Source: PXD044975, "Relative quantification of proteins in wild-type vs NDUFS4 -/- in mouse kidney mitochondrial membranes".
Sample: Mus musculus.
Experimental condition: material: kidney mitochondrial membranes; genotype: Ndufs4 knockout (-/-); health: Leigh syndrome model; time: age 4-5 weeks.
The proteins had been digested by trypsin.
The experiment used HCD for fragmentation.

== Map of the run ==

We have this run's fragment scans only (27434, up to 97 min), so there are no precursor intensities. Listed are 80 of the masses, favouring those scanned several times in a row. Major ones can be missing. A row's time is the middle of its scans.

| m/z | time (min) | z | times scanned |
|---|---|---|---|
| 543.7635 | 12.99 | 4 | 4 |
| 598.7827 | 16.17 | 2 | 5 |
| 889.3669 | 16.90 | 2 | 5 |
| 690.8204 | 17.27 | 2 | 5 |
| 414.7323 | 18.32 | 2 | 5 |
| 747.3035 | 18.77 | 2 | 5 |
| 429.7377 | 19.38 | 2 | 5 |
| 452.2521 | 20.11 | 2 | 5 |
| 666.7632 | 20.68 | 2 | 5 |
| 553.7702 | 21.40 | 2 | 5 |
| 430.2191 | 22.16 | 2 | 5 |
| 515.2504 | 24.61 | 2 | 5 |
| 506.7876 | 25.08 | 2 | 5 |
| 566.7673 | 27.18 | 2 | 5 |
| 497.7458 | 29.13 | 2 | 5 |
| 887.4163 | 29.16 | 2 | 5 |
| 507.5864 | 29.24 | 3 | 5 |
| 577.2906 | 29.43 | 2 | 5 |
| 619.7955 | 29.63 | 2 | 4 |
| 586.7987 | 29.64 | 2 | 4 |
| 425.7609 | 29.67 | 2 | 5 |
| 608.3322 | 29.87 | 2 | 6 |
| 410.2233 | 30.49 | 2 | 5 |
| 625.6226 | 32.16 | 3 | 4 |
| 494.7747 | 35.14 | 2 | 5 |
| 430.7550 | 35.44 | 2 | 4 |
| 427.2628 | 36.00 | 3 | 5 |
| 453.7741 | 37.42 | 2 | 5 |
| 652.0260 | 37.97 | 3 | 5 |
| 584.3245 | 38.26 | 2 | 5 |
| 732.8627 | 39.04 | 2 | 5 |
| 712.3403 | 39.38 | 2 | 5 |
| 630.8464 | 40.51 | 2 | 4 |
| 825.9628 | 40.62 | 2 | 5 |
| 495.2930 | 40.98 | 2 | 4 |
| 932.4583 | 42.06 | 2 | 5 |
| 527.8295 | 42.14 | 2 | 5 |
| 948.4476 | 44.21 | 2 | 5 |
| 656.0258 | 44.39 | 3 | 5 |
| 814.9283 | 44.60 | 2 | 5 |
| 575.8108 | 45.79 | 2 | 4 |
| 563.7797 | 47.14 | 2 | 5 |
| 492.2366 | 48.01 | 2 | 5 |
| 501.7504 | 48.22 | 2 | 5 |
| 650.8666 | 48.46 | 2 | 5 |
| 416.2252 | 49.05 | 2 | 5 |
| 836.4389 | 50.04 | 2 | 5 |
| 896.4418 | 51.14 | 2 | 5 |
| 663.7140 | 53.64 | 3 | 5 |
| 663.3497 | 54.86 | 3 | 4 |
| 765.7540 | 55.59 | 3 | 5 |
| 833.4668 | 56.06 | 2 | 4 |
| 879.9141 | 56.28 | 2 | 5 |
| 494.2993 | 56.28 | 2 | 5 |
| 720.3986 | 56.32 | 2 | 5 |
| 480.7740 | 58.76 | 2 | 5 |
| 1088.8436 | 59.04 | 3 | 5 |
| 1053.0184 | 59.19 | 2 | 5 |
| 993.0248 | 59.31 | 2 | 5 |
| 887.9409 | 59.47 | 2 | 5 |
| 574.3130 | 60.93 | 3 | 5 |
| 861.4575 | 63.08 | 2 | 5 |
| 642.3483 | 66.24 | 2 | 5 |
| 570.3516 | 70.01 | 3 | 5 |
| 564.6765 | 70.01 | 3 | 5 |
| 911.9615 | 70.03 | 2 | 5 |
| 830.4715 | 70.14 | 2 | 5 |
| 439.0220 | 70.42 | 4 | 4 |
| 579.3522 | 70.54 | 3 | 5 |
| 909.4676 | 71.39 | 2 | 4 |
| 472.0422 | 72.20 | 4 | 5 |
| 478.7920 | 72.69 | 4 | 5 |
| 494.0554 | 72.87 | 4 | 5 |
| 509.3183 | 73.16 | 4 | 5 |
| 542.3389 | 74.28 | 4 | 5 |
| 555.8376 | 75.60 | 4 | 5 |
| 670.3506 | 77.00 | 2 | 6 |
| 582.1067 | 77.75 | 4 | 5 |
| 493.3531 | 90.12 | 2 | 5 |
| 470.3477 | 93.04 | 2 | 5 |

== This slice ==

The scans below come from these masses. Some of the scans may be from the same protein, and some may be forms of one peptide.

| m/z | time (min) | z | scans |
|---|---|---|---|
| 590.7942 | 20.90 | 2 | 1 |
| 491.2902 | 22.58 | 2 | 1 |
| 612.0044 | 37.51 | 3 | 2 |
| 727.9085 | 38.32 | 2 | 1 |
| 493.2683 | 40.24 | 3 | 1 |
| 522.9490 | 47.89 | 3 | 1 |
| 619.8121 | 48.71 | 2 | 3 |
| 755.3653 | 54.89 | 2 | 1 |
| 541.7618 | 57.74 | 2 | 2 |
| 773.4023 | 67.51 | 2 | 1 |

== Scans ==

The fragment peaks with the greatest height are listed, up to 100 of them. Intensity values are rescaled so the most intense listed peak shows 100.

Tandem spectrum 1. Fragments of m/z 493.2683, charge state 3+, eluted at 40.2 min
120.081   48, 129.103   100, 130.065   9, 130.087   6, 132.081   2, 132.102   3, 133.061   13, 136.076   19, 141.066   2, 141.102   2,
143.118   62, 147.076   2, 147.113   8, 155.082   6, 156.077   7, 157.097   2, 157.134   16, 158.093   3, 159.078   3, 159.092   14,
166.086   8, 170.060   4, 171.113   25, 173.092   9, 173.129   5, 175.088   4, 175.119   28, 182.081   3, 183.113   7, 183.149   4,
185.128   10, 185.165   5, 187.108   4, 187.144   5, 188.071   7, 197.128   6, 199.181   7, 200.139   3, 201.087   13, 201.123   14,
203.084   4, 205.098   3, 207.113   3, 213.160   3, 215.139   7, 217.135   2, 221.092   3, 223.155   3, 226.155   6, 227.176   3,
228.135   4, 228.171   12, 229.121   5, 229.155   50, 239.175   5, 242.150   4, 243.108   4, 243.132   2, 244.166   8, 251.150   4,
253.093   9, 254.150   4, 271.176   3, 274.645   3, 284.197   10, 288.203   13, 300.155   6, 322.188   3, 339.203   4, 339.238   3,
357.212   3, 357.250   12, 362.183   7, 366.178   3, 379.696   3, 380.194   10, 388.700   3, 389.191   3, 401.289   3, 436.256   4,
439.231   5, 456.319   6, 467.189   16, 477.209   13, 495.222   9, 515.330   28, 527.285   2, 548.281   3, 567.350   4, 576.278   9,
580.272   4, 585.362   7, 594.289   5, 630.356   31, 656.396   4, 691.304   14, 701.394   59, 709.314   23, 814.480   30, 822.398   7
Fragment ions:
| m/z | ion |
|---|---|
| 132.102 | y1 |
| 229.155 | y2 |
| 357.250 | y3 |
| 456.319 | y4 |
| 585.362 | y5 |
| 656.396 | y6 |
| 243.132 | b2 |
| 380.194 | b3 |
| 495.222 | b4 |
| 594.289 | b5 |
| 709.314 | b6 |
| 822.398 | b7 |
| 339.238 | y3-H2O |
| 567.350 | y5-H2O |
| 362.183 | b3-H2O |
| 477.209 | b4-H2O |
| 576.278 | b5-H2O |
| 691.304 | b6-H2O |
| 215.139 | a2 |
Peptide: ELHDVDLAEVKPL [very strong]
Source protein: Protein NDRG1 (Ndrg1, Q62433)

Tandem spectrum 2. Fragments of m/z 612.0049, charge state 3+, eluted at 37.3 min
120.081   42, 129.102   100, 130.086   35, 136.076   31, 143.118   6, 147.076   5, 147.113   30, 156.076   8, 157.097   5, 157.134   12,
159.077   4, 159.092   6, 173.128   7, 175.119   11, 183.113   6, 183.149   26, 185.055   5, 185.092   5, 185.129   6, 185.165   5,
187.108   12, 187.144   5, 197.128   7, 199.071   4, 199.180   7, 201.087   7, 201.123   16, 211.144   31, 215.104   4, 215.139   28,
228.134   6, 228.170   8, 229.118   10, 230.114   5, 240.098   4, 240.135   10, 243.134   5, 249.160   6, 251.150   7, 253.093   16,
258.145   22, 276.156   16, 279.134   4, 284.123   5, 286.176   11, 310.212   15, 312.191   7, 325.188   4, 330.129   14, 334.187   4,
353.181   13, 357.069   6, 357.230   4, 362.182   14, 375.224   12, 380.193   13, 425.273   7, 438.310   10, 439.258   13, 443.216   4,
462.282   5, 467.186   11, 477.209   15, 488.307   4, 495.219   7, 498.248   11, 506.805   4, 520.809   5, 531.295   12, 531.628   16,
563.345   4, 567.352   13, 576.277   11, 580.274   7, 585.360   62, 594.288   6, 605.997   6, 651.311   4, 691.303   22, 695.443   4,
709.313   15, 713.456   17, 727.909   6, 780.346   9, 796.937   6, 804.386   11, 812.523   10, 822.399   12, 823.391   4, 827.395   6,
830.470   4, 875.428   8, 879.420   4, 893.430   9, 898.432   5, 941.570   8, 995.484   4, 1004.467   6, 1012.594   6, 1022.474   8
Relative to scan 1, the neutral mass is about 356.21 Da heavier. Shared peaks include scan 1's b2, b3, b4, b5, b6 and b7. Shifted by that mass: scan 1's y1 to 488.307 (y4 here), y2 to 585.360 (y5 here), y3 to 713.456 (y6 here), y4 to 812.523 (y7 here), y5 to 941.570 (y8 here).
Fragment ions:
| m/z | ion |
|---|---|
| 147.113 | y1 |
| 276.156 | y2 |
| 375.224 | y3 |
| 488.307 | y4 |
| 585.360 | y5 |
| 713.456 | y6 |
| 357.230 | y6^2 |
| 812.523 | y7 |
| 941.570 | y8 |
| 1012.594 | y9 |
| 506.805 | y9^2 |
| 563.345 | y10^2 |
| 727.909 | y13^2 |
| 531.295 | y14^3 |
| 243.134 | b2 |
| 380.193 | b3 |
| 495.219 | b4 |
| 594.288 | b5 |
| 709.313 | b6 |
| 822.399 | b7 |
| 893.430 | b8 |
| 1022.474 | b9 |
| 129.102 | y1-H2O |
| 130.086 | y1-NH3 |
| 258.145 | y2-H2O |
| 567.352 | y5-H2O |
| 695.443 | y6-H2O |
| 462.282 | y8-H2O^2 |
| 362.182 | b3-H2O |
| 477.209 | b4-H2O |
| 576.277 | b5-H2O |
| 691.303 | b6-H2O |
| 804.386 | b7-H2O |
| 875.428 | b8-H2O |
| 1004.467 | b9-H2O |
| 215.139 | a2 |
| 605.997 | precursor-H2O^3 |
| 157.134 | int. LA-CO |
| 183.149 | int. PL-CO |
| 185.129 | int. LA |
| 187.108 | int. DV-CO |
| 201.087 | int. AE |
| 201.123 | int. DL-CO |
| 211.144 | int. PL |
| 215.104 | int. DV |
| 228.170 | int. VK |
| 229.118 | int. DL |
| 251.150 | int. LH |
| 253.093 | int. HD |
| 310.212 | int. PLV |
| 330.129 | int. DVD |
| 438.310 | int. VKPL |
| 439.258 | int. PLVE |
| 443.216 | int. DVDL |
| 467.186 | int. HDVD |
| 531.628 | y14^3 13C |
Peptide: ELHDVDLAEVKPLVEK [very strong]
Source protein: Protein NDRG1 (Ndrg1, Q62433)

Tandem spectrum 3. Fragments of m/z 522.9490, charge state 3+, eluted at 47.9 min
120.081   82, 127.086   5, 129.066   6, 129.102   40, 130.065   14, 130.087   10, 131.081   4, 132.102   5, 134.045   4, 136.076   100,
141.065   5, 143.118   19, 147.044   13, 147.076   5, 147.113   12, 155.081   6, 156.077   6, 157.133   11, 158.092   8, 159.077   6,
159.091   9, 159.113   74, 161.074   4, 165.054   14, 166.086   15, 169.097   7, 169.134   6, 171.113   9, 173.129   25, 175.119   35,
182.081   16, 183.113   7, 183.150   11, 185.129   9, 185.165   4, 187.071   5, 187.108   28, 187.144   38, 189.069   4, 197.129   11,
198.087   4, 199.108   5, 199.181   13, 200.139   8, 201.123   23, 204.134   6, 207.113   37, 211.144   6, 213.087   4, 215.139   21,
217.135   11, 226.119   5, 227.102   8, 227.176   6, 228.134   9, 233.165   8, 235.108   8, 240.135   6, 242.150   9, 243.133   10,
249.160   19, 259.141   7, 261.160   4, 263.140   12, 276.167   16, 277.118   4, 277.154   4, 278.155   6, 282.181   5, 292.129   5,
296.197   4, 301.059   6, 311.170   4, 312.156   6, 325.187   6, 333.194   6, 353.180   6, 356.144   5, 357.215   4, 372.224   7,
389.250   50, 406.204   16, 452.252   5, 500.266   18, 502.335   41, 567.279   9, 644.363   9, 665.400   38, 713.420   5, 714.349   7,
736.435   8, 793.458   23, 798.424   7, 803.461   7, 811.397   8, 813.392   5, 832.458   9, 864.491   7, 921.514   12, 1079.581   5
Fragment ions:
| m/z | ion |
|---|---|
| 175.119 | y1 |
| 276.167 | y2 |
| 389.250 | y3 |
| 502.335 | y4 |
| 665.400 | y5 |
| 736.435 | y6 |
| 793.458 | y7 |
| 864.491 | y8 |
| 921.514 | y9 |
| 1079.581 | y11 |
| 187.108 | b2 |
| 357.215 | b4 |
| 158.092 | y1-NH3 |
| 259.141 | y2-NH3 |
| 372.224 | y3-NH3 |
| 452.252 | y9-H2O^2 |
| 169.097 | b2-H2O |
| 282.181 | b3-H2O |
| 813.392 | b10-H2O |
| 159.113 | a2 |
| 292.129 | int. GAY |
| 136.076 | imm. Y |
Peptide: SVIGMGTGAGAYILTR [very strong]
Source protein: Protein NDRG1 (Ndrg1, Q62433)

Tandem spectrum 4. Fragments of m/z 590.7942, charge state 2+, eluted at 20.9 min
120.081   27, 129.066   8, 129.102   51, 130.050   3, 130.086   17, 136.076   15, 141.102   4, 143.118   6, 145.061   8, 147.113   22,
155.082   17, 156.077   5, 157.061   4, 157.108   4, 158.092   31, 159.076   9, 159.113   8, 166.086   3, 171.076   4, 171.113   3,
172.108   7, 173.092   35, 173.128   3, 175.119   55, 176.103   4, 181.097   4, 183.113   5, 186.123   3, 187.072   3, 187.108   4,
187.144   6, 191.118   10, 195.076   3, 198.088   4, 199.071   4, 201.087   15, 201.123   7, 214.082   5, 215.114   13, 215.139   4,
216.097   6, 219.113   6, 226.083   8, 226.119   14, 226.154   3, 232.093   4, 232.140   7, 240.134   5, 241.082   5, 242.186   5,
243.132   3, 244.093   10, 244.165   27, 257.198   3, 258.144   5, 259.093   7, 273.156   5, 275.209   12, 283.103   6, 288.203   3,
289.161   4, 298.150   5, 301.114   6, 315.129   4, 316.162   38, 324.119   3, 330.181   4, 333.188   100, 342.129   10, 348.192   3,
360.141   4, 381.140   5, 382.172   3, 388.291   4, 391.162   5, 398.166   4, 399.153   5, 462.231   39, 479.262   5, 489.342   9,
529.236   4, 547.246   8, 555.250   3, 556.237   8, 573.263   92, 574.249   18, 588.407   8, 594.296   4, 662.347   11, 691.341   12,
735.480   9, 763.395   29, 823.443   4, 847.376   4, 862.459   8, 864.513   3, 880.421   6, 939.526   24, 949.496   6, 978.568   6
Fragment ions:
| m/z | ion |
|---|---|
| 175.119 | y1 |
| 333.188 | y3 |
| 462.231 | y4 |
| 662.347 | y6 |
| 763.395 | y7 |
| 862.459 | y8 |
| 949.496 | y9 |
| 145.061 | b2 |
| 232.093 | b3 |
| 157.108 | y1-H2O |
| 158.092 | y1-NH3 |
| 316.162 | y3-NH3 |
| 214.082 | b3-H2O |
| 301.114 | b4-H2O |
Peptide: SGSSVTSLEGTR [very strong]
Source protein: Protein NDRG1 (Ndrg1, Q62433)

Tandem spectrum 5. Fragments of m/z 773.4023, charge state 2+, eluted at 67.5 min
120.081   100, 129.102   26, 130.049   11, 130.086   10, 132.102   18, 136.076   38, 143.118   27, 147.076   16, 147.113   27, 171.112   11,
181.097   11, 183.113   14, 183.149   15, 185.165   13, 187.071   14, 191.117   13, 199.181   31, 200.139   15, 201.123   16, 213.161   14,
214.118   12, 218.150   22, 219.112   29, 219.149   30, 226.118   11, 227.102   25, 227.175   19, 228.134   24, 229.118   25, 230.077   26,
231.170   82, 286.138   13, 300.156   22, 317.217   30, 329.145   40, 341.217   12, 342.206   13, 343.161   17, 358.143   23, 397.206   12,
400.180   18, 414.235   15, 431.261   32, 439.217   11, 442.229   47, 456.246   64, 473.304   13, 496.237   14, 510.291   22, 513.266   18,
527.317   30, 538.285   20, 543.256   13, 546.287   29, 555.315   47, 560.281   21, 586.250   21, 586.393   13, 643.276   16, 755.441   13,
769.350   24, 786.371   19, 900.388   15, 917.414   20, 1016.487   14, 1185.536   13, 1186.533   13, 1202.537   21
Fragment ions:
| m/z | ion |
|---|---|
| 132.102 | y1 |
| 231.170 | y2 |
| 219.112 | b2 |
| 560.281 | b5 |
| 786.371 | b7 |
| 917.414 | b8 |
| 1016.487 | b9 |
| 1202.537 | b11 |
| 213.161 | y2-H2O |
| 543.256 | b5-NH3 |
| 769.350 | b7-NH3 |
| 900.388 | b8-NH3 |
| 1185.536 | b11-NH3 |
| 191.117 | a2 |
| 286.138 | int. VEG |
| 300.156 | int. EGL |
| 358.143 | int. PEM |
| 586.250 | int. PEMVE |
| 643.276 | int. PEMVEG |
| 120.081 | imm. F |
| 1186.533 | b11-NH3 13C |
Peptide: FALNNPEMVEGLVL [very strong]
Source protein: Protein NDRG1 (Ndrg1, Q62433)

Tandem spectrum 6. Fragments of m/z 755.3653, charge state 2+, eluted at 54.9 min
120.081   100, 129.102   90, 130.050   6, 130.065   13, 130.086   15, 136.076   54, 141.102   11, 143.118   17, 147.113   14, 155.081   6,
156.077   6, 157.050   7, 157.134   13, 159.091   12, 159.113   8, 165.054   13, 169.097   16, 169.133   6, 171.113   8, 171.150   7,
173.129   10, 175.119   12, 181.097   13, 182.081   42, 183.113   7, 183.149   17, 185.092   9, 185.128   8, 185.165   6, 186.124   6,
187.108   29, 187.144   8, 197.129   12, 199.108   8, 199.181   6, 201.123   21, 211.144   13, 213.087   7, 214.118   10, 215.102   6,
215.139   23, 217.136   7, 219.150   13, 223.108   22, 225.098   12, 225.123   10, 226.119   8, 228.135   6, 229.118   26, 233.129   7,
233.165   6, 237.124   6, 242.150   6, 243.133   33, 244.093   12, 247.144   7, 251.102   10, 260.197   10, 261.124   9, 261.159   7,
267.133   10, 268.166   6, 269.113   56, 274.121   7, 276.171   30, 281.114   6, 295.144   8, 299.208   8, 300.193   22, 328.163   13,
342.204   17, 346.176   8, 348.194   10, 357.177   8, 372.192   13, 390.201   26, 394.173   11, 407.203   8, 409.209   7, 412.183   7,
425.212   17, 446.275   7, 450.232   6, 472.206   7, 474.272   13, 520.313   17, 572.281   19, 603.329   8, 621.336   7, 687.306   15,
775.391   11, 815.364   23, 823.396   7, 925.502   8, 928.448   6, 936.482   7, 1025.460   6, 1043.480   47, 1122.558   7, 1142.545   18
Fragment ions:
| m/z | ion |
|---|---|
| 182.081 | y1 |
| 269.113 | y2 |
| 225.098 | b2 |
| 425.212 | b4 |
| 572.281 | b5 |
| 687.306 | b6 |
| 815.364 | b7 |
| 928.448 | b8 |
| 1043.480 | b9 |
| 1142.545 | b10 |
| 251.102 | y2-H2O |
| 407.203 | b4-H2O |
| 1025.460 | b9-H2O |
| 348.194 | int. SIF |
| 357.177 | int. DQL |
| 472.206 | int. DQLD |
| 120.081 | imm. F |
| 136.076 | imm. Y |
Peptide: HSSIFDQLDVVSY [very strong]
Source protein: 55 kDa erythrocyte membrane protein (Mpp1, P70290)

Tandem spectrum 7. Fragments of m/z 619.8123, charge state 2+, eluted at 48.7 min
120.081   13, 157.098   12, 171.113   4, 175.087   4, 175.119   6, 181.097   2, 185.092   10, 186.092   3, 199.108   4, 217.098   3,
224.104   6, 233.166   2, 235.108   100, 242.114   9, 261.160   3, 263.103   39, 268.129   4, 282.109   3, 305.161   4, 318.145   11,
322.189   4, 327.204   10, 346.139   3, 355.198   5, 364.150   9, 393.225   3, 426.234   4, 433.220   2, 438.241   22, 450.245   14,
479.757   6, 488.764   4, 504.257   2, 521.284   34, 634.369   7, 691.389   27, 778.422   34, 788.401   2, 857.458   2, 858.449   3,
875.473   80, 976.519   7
Fragment ions:
| m/z | ion |
|---|---|
| 175.119 | y1 |
| 322.189 | y2 |
| 393.225 | y3 |
| 450.245 | y4 |
| 521.284 | y5 |
| 634.369 | y6 |
| 691.389 | y7 |
| 778.422 | y8 |
| 875.473 | y9 |
| 438.241 | y9^2 |
| 976.519 | y10 |
| 488.764 | y10^2 |
| 263.103 | b2 |
| 364.150 | b3 |
| 305.161 | y2-NH3 |
| 433.220 | y4-NH3 |
| 504.257 | y5-NH3 |
| 857.458 | y9-H2O |
| 858.449 | y9-NH3 |
| 479.757 | y10-H2O^2 |
| 346.139 | b3-H2O |
| 235.108 | a2 |
| 157.098 | int. PS-CO |
| 171.113 | int. GI |
| 181.097 | int. TP-H2O |
| 185.092 | int. PS |
| 199.108 | int. TP |
| 224.104 | int. PSG-H2O |
| 242.114 | int. PSG |
| 355.198 | int. PSGI |
| 426.234 | int. PSGIA |
| 120.081 | imm. F |
Peptide: DFTPSGIAGAFR [very strong]
Source protein: ATP synthase F(0) complex subunit f, mitochondrial (Atp5mf, P56135)

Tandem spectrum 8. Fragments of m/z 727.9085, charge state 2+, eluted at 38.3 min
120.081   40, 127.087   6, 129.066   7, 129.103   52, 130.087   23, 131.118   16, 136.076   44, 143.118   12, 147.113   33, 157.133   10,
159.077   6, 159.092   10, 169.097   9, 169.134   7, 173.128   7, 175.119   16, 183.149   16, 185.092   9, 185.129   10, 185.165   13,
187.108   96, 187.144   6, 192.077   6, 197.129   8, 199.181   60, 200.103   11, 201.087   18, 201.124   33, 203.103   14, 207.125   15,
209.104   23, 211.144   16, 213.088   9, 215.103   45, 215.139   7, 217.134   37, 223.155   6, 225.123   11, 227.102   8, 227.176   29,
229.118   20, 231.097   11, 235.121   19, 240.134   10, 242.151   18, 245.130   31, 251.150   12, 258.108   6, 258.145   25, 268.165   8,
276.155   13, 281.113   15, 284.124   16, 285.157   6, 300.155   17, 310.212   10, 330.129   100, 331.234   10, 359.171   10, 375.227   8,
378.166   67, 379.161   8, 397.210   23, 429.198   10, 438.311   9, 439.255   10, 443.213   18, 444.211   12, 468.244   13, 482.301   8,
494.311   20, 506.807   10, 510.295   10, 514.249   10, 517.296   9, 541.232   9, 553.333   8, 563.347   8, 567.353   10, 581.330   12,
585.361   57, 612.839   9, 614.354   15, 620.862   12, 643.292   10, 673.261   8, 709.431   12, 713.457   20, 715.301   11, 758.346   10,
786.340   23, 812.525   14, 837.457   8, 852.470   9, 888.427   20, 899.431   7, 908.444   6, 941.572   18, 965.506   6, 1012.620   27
Against scan 2, this peptide measures about 379.19 Da lighter. The peaks in common include that scan's y2, y3, y5, y6, y7, y8, y9^2 and y10^2. Shifted by that mass: scan 2's b5 to 215.103 (b2 here), b6 to 330.129 (b3 here), b7 to 443.213 (b4 here), b8 to 514.249 (b5 here), b9 to 643.292 (b6 here).
Fragment ions:
| m/z | ion |
|---|---|
| 147.113 | y1 |
| 276.155 | y2 |
| 375.227 | y3 |
| 585.361 | y5 |
| 713.457 | y6 |
| 812.525 | y7 |
| 941.572 | y8 |
| 506.807 | y9^2 |
| 563.347 | y10^2 |
| 620.862 | y11^2 |
| 215.103 | b2 |
| 330.129 | b3 |
| 443.213 | b4 |
| 514.249 | b5 |
| 643.292 | b6 |
| 129.103 | y1-H2O |
| 130.087 | y1-NH3 |
| 258.145 | y2-H2O |
| 567.353 | y5-H2O |
| 581.330 | b11-H2O^2 |
| 187.108 | a2 |
| 300.155 | int. DLA |
| 310.212 | int. PLV |
| 429.198 | int. DLAE |
| 438.311 | int. VKPL |
| 439.255 | int. PLVE |
Peptide: DVDLAEVKPLVEK [very strong]
Source protein: Protein NDRG1 (Ndrg1, Q62433)

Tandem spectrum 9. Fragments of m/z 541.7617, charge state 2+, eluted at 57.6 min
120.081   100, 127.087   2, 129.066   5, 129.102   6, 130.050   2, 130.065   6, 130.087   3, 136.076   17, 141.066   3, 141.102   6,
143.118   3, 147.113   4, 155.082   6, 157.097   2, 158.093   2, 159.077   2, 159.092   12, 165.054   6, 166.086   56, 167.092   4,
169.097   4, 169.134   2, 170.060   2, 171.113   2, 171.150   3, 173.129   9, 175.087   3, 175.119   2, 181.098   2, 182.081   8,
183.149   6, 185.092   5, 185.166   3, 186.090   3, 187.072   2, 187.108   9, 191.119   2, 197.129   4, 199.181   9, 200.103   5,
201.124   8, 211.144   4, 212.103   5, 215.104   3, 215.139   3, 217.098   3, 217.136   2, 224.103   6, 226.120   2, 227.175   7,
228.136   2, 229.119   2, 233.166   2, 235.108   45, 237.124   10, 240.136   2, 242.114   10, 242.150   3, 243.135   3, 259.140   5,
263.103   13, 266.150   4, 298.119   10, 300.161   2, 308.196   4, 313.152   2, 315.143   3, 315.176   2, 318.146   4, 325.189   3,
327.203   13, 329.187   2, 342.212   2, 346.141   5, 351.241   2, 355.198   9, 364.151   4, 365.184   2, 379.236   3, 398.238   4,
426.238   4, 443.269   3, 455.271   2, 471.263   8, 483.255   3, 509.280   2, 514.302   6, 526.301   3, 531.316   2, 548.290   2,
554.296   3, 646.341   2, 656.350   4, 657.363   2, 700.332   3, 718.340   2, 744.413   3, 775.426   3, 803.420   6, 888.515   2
Relative to scan 7, this peptide measures about 156.10 Da lighter. The peaks in common include scan 7's b2 and b3. Shifted by that mass: that scan's y2 to 166.086 (y1 here), y3 to 237.124 (y2 here), y5 to 365.184 (y4 here).
Fragment ions:
| m/z | ion |
|---|---|
| 166.086 | y1 |
| 237.124 | y2 |
| 365.184 | y4 |
| 263.103 | b2 |
| 364.151 | b3 |
| 718.340 | b7 |
| 346.141 | b3-H2O |
| 700.332 | b7-H2O |
| 235.108 | a2 |
| 200.103 | int. AGA |
| 224.103 | int. PSG-H2O |
| 242.114 | int. PSG |
| 242.150 | int. GIA |
| 355.198 | int. PSGI |
| 426.238 | int. PSGIA |
| 483.255 | int. PSGIAG |
| 120.081 | imm. F |
Peptide: DFTPSGIAGAF [very strong]
Source protein: ATP synthase F(0) complex subunit f, mitochondrial (Atp5mf, P56135)

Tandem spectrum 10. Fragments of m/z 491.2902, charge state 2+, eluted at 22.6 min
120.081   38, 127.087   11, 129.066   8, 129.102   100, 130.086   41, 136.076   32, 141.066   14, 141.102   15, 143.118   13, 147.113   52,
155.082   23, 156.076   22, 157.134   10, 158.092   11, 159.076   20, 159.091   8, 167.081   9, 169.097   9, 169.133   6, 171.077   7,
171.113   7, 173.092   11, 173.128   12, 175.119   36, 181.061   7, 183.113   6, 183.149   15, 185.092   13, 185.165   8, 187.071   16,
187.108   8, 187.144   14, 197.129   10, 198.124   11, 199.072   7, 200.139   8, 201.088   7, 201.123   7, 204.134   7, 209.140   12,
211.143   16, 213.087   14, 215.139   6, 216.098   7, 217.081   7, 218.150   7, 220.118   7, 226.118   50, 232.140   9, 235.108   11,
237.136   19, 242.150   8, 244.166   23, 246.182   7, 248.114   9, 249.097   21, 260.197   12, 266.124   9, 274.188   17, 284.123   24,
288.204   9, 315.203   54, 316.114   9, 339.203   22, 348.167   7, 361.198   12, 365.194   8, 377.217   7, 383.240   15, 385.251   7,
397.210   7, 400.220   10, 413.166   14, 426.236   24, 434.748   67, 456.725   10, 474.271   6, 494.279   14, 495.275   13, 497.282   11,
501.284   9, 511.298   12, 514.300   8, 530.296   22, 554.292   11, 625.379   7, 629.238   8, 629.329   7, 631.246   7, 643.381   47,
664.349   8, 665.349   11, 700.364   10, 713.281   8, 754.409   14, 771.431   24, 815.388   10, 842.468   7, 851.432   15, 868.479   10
Fragment ions:
| m/z | ion |
|---|---|
| 147.113 | y1 |
| 218.150 | y2 |
| 315.203 | y3 |
| 530.296 | y5 |
| 643.381 | y6 |
| 771.431 | y7 |
| 868.479 | y8 |
| 434.748 | y8^2 |
| 211.143 | b2 |
| 339.203 | b3 |
| 129.102 | y1-H2O |
| 130.086 | y1-NH3 |
| 200.139 | y2-H2O |
| 201.123 | y2-NH3 |
| 426.236 | y4-NH3 |
| 754.409 | y7-NH3 |
| 377.217 | y7-H2O^2 |
| 183.149 | a2 |
| 554.292 | int. PQISQ |
Peptide: LPQISQPAK [very strong]
Source protein: Protein NDRG1 (Ndrg1, Q62433)

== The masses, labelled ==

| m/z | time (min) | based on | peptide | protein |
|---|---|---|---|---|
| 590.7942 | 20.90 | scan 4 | SGSSVTSLEGTR | Ndrg1 |
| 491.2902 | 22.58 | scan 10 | LPQISQPAK | Ndrg1 |
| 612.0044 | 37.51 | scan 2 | ELHDVDLAEVKPLVEK | Ndrg1 |
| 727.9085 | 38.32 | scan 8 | DVDLAEVKPLVEK | Ndrg1 |
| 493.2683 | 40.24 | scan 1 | ELHDVDLAEVKPL | Ndrg1 |
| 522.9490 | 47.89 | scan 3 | SVIGMGTGAGAYILTR | Ndrg1 |
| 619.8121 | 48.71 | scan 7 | DFTPSGIAGAFR | Atp5mf |
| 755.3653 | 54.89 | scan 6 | HSSIFDQLDVVSY | Mpp1 |
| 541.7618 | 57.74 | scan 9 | DFTPSGIAGAF | Atp5mf |
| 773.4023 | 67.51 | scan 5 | FALNNPEMVEGLVL | Ndrg1 |

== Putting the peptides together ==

- Scans 1, 2, 3, 4, 5, 8 and 10: 7 peptides of Protein NDRG1 (Ndrg1, Q62433). These scans cover residues 4-19, 133-162, 292-300 and 330-341 of its 394 residues.
- Scans 7 and 9: 2 peptides of ATP synthase F(0) complex subunit f, mitochondrial (Atp5mf, P56135). These scans cover residues 28-39 of its 88 residues.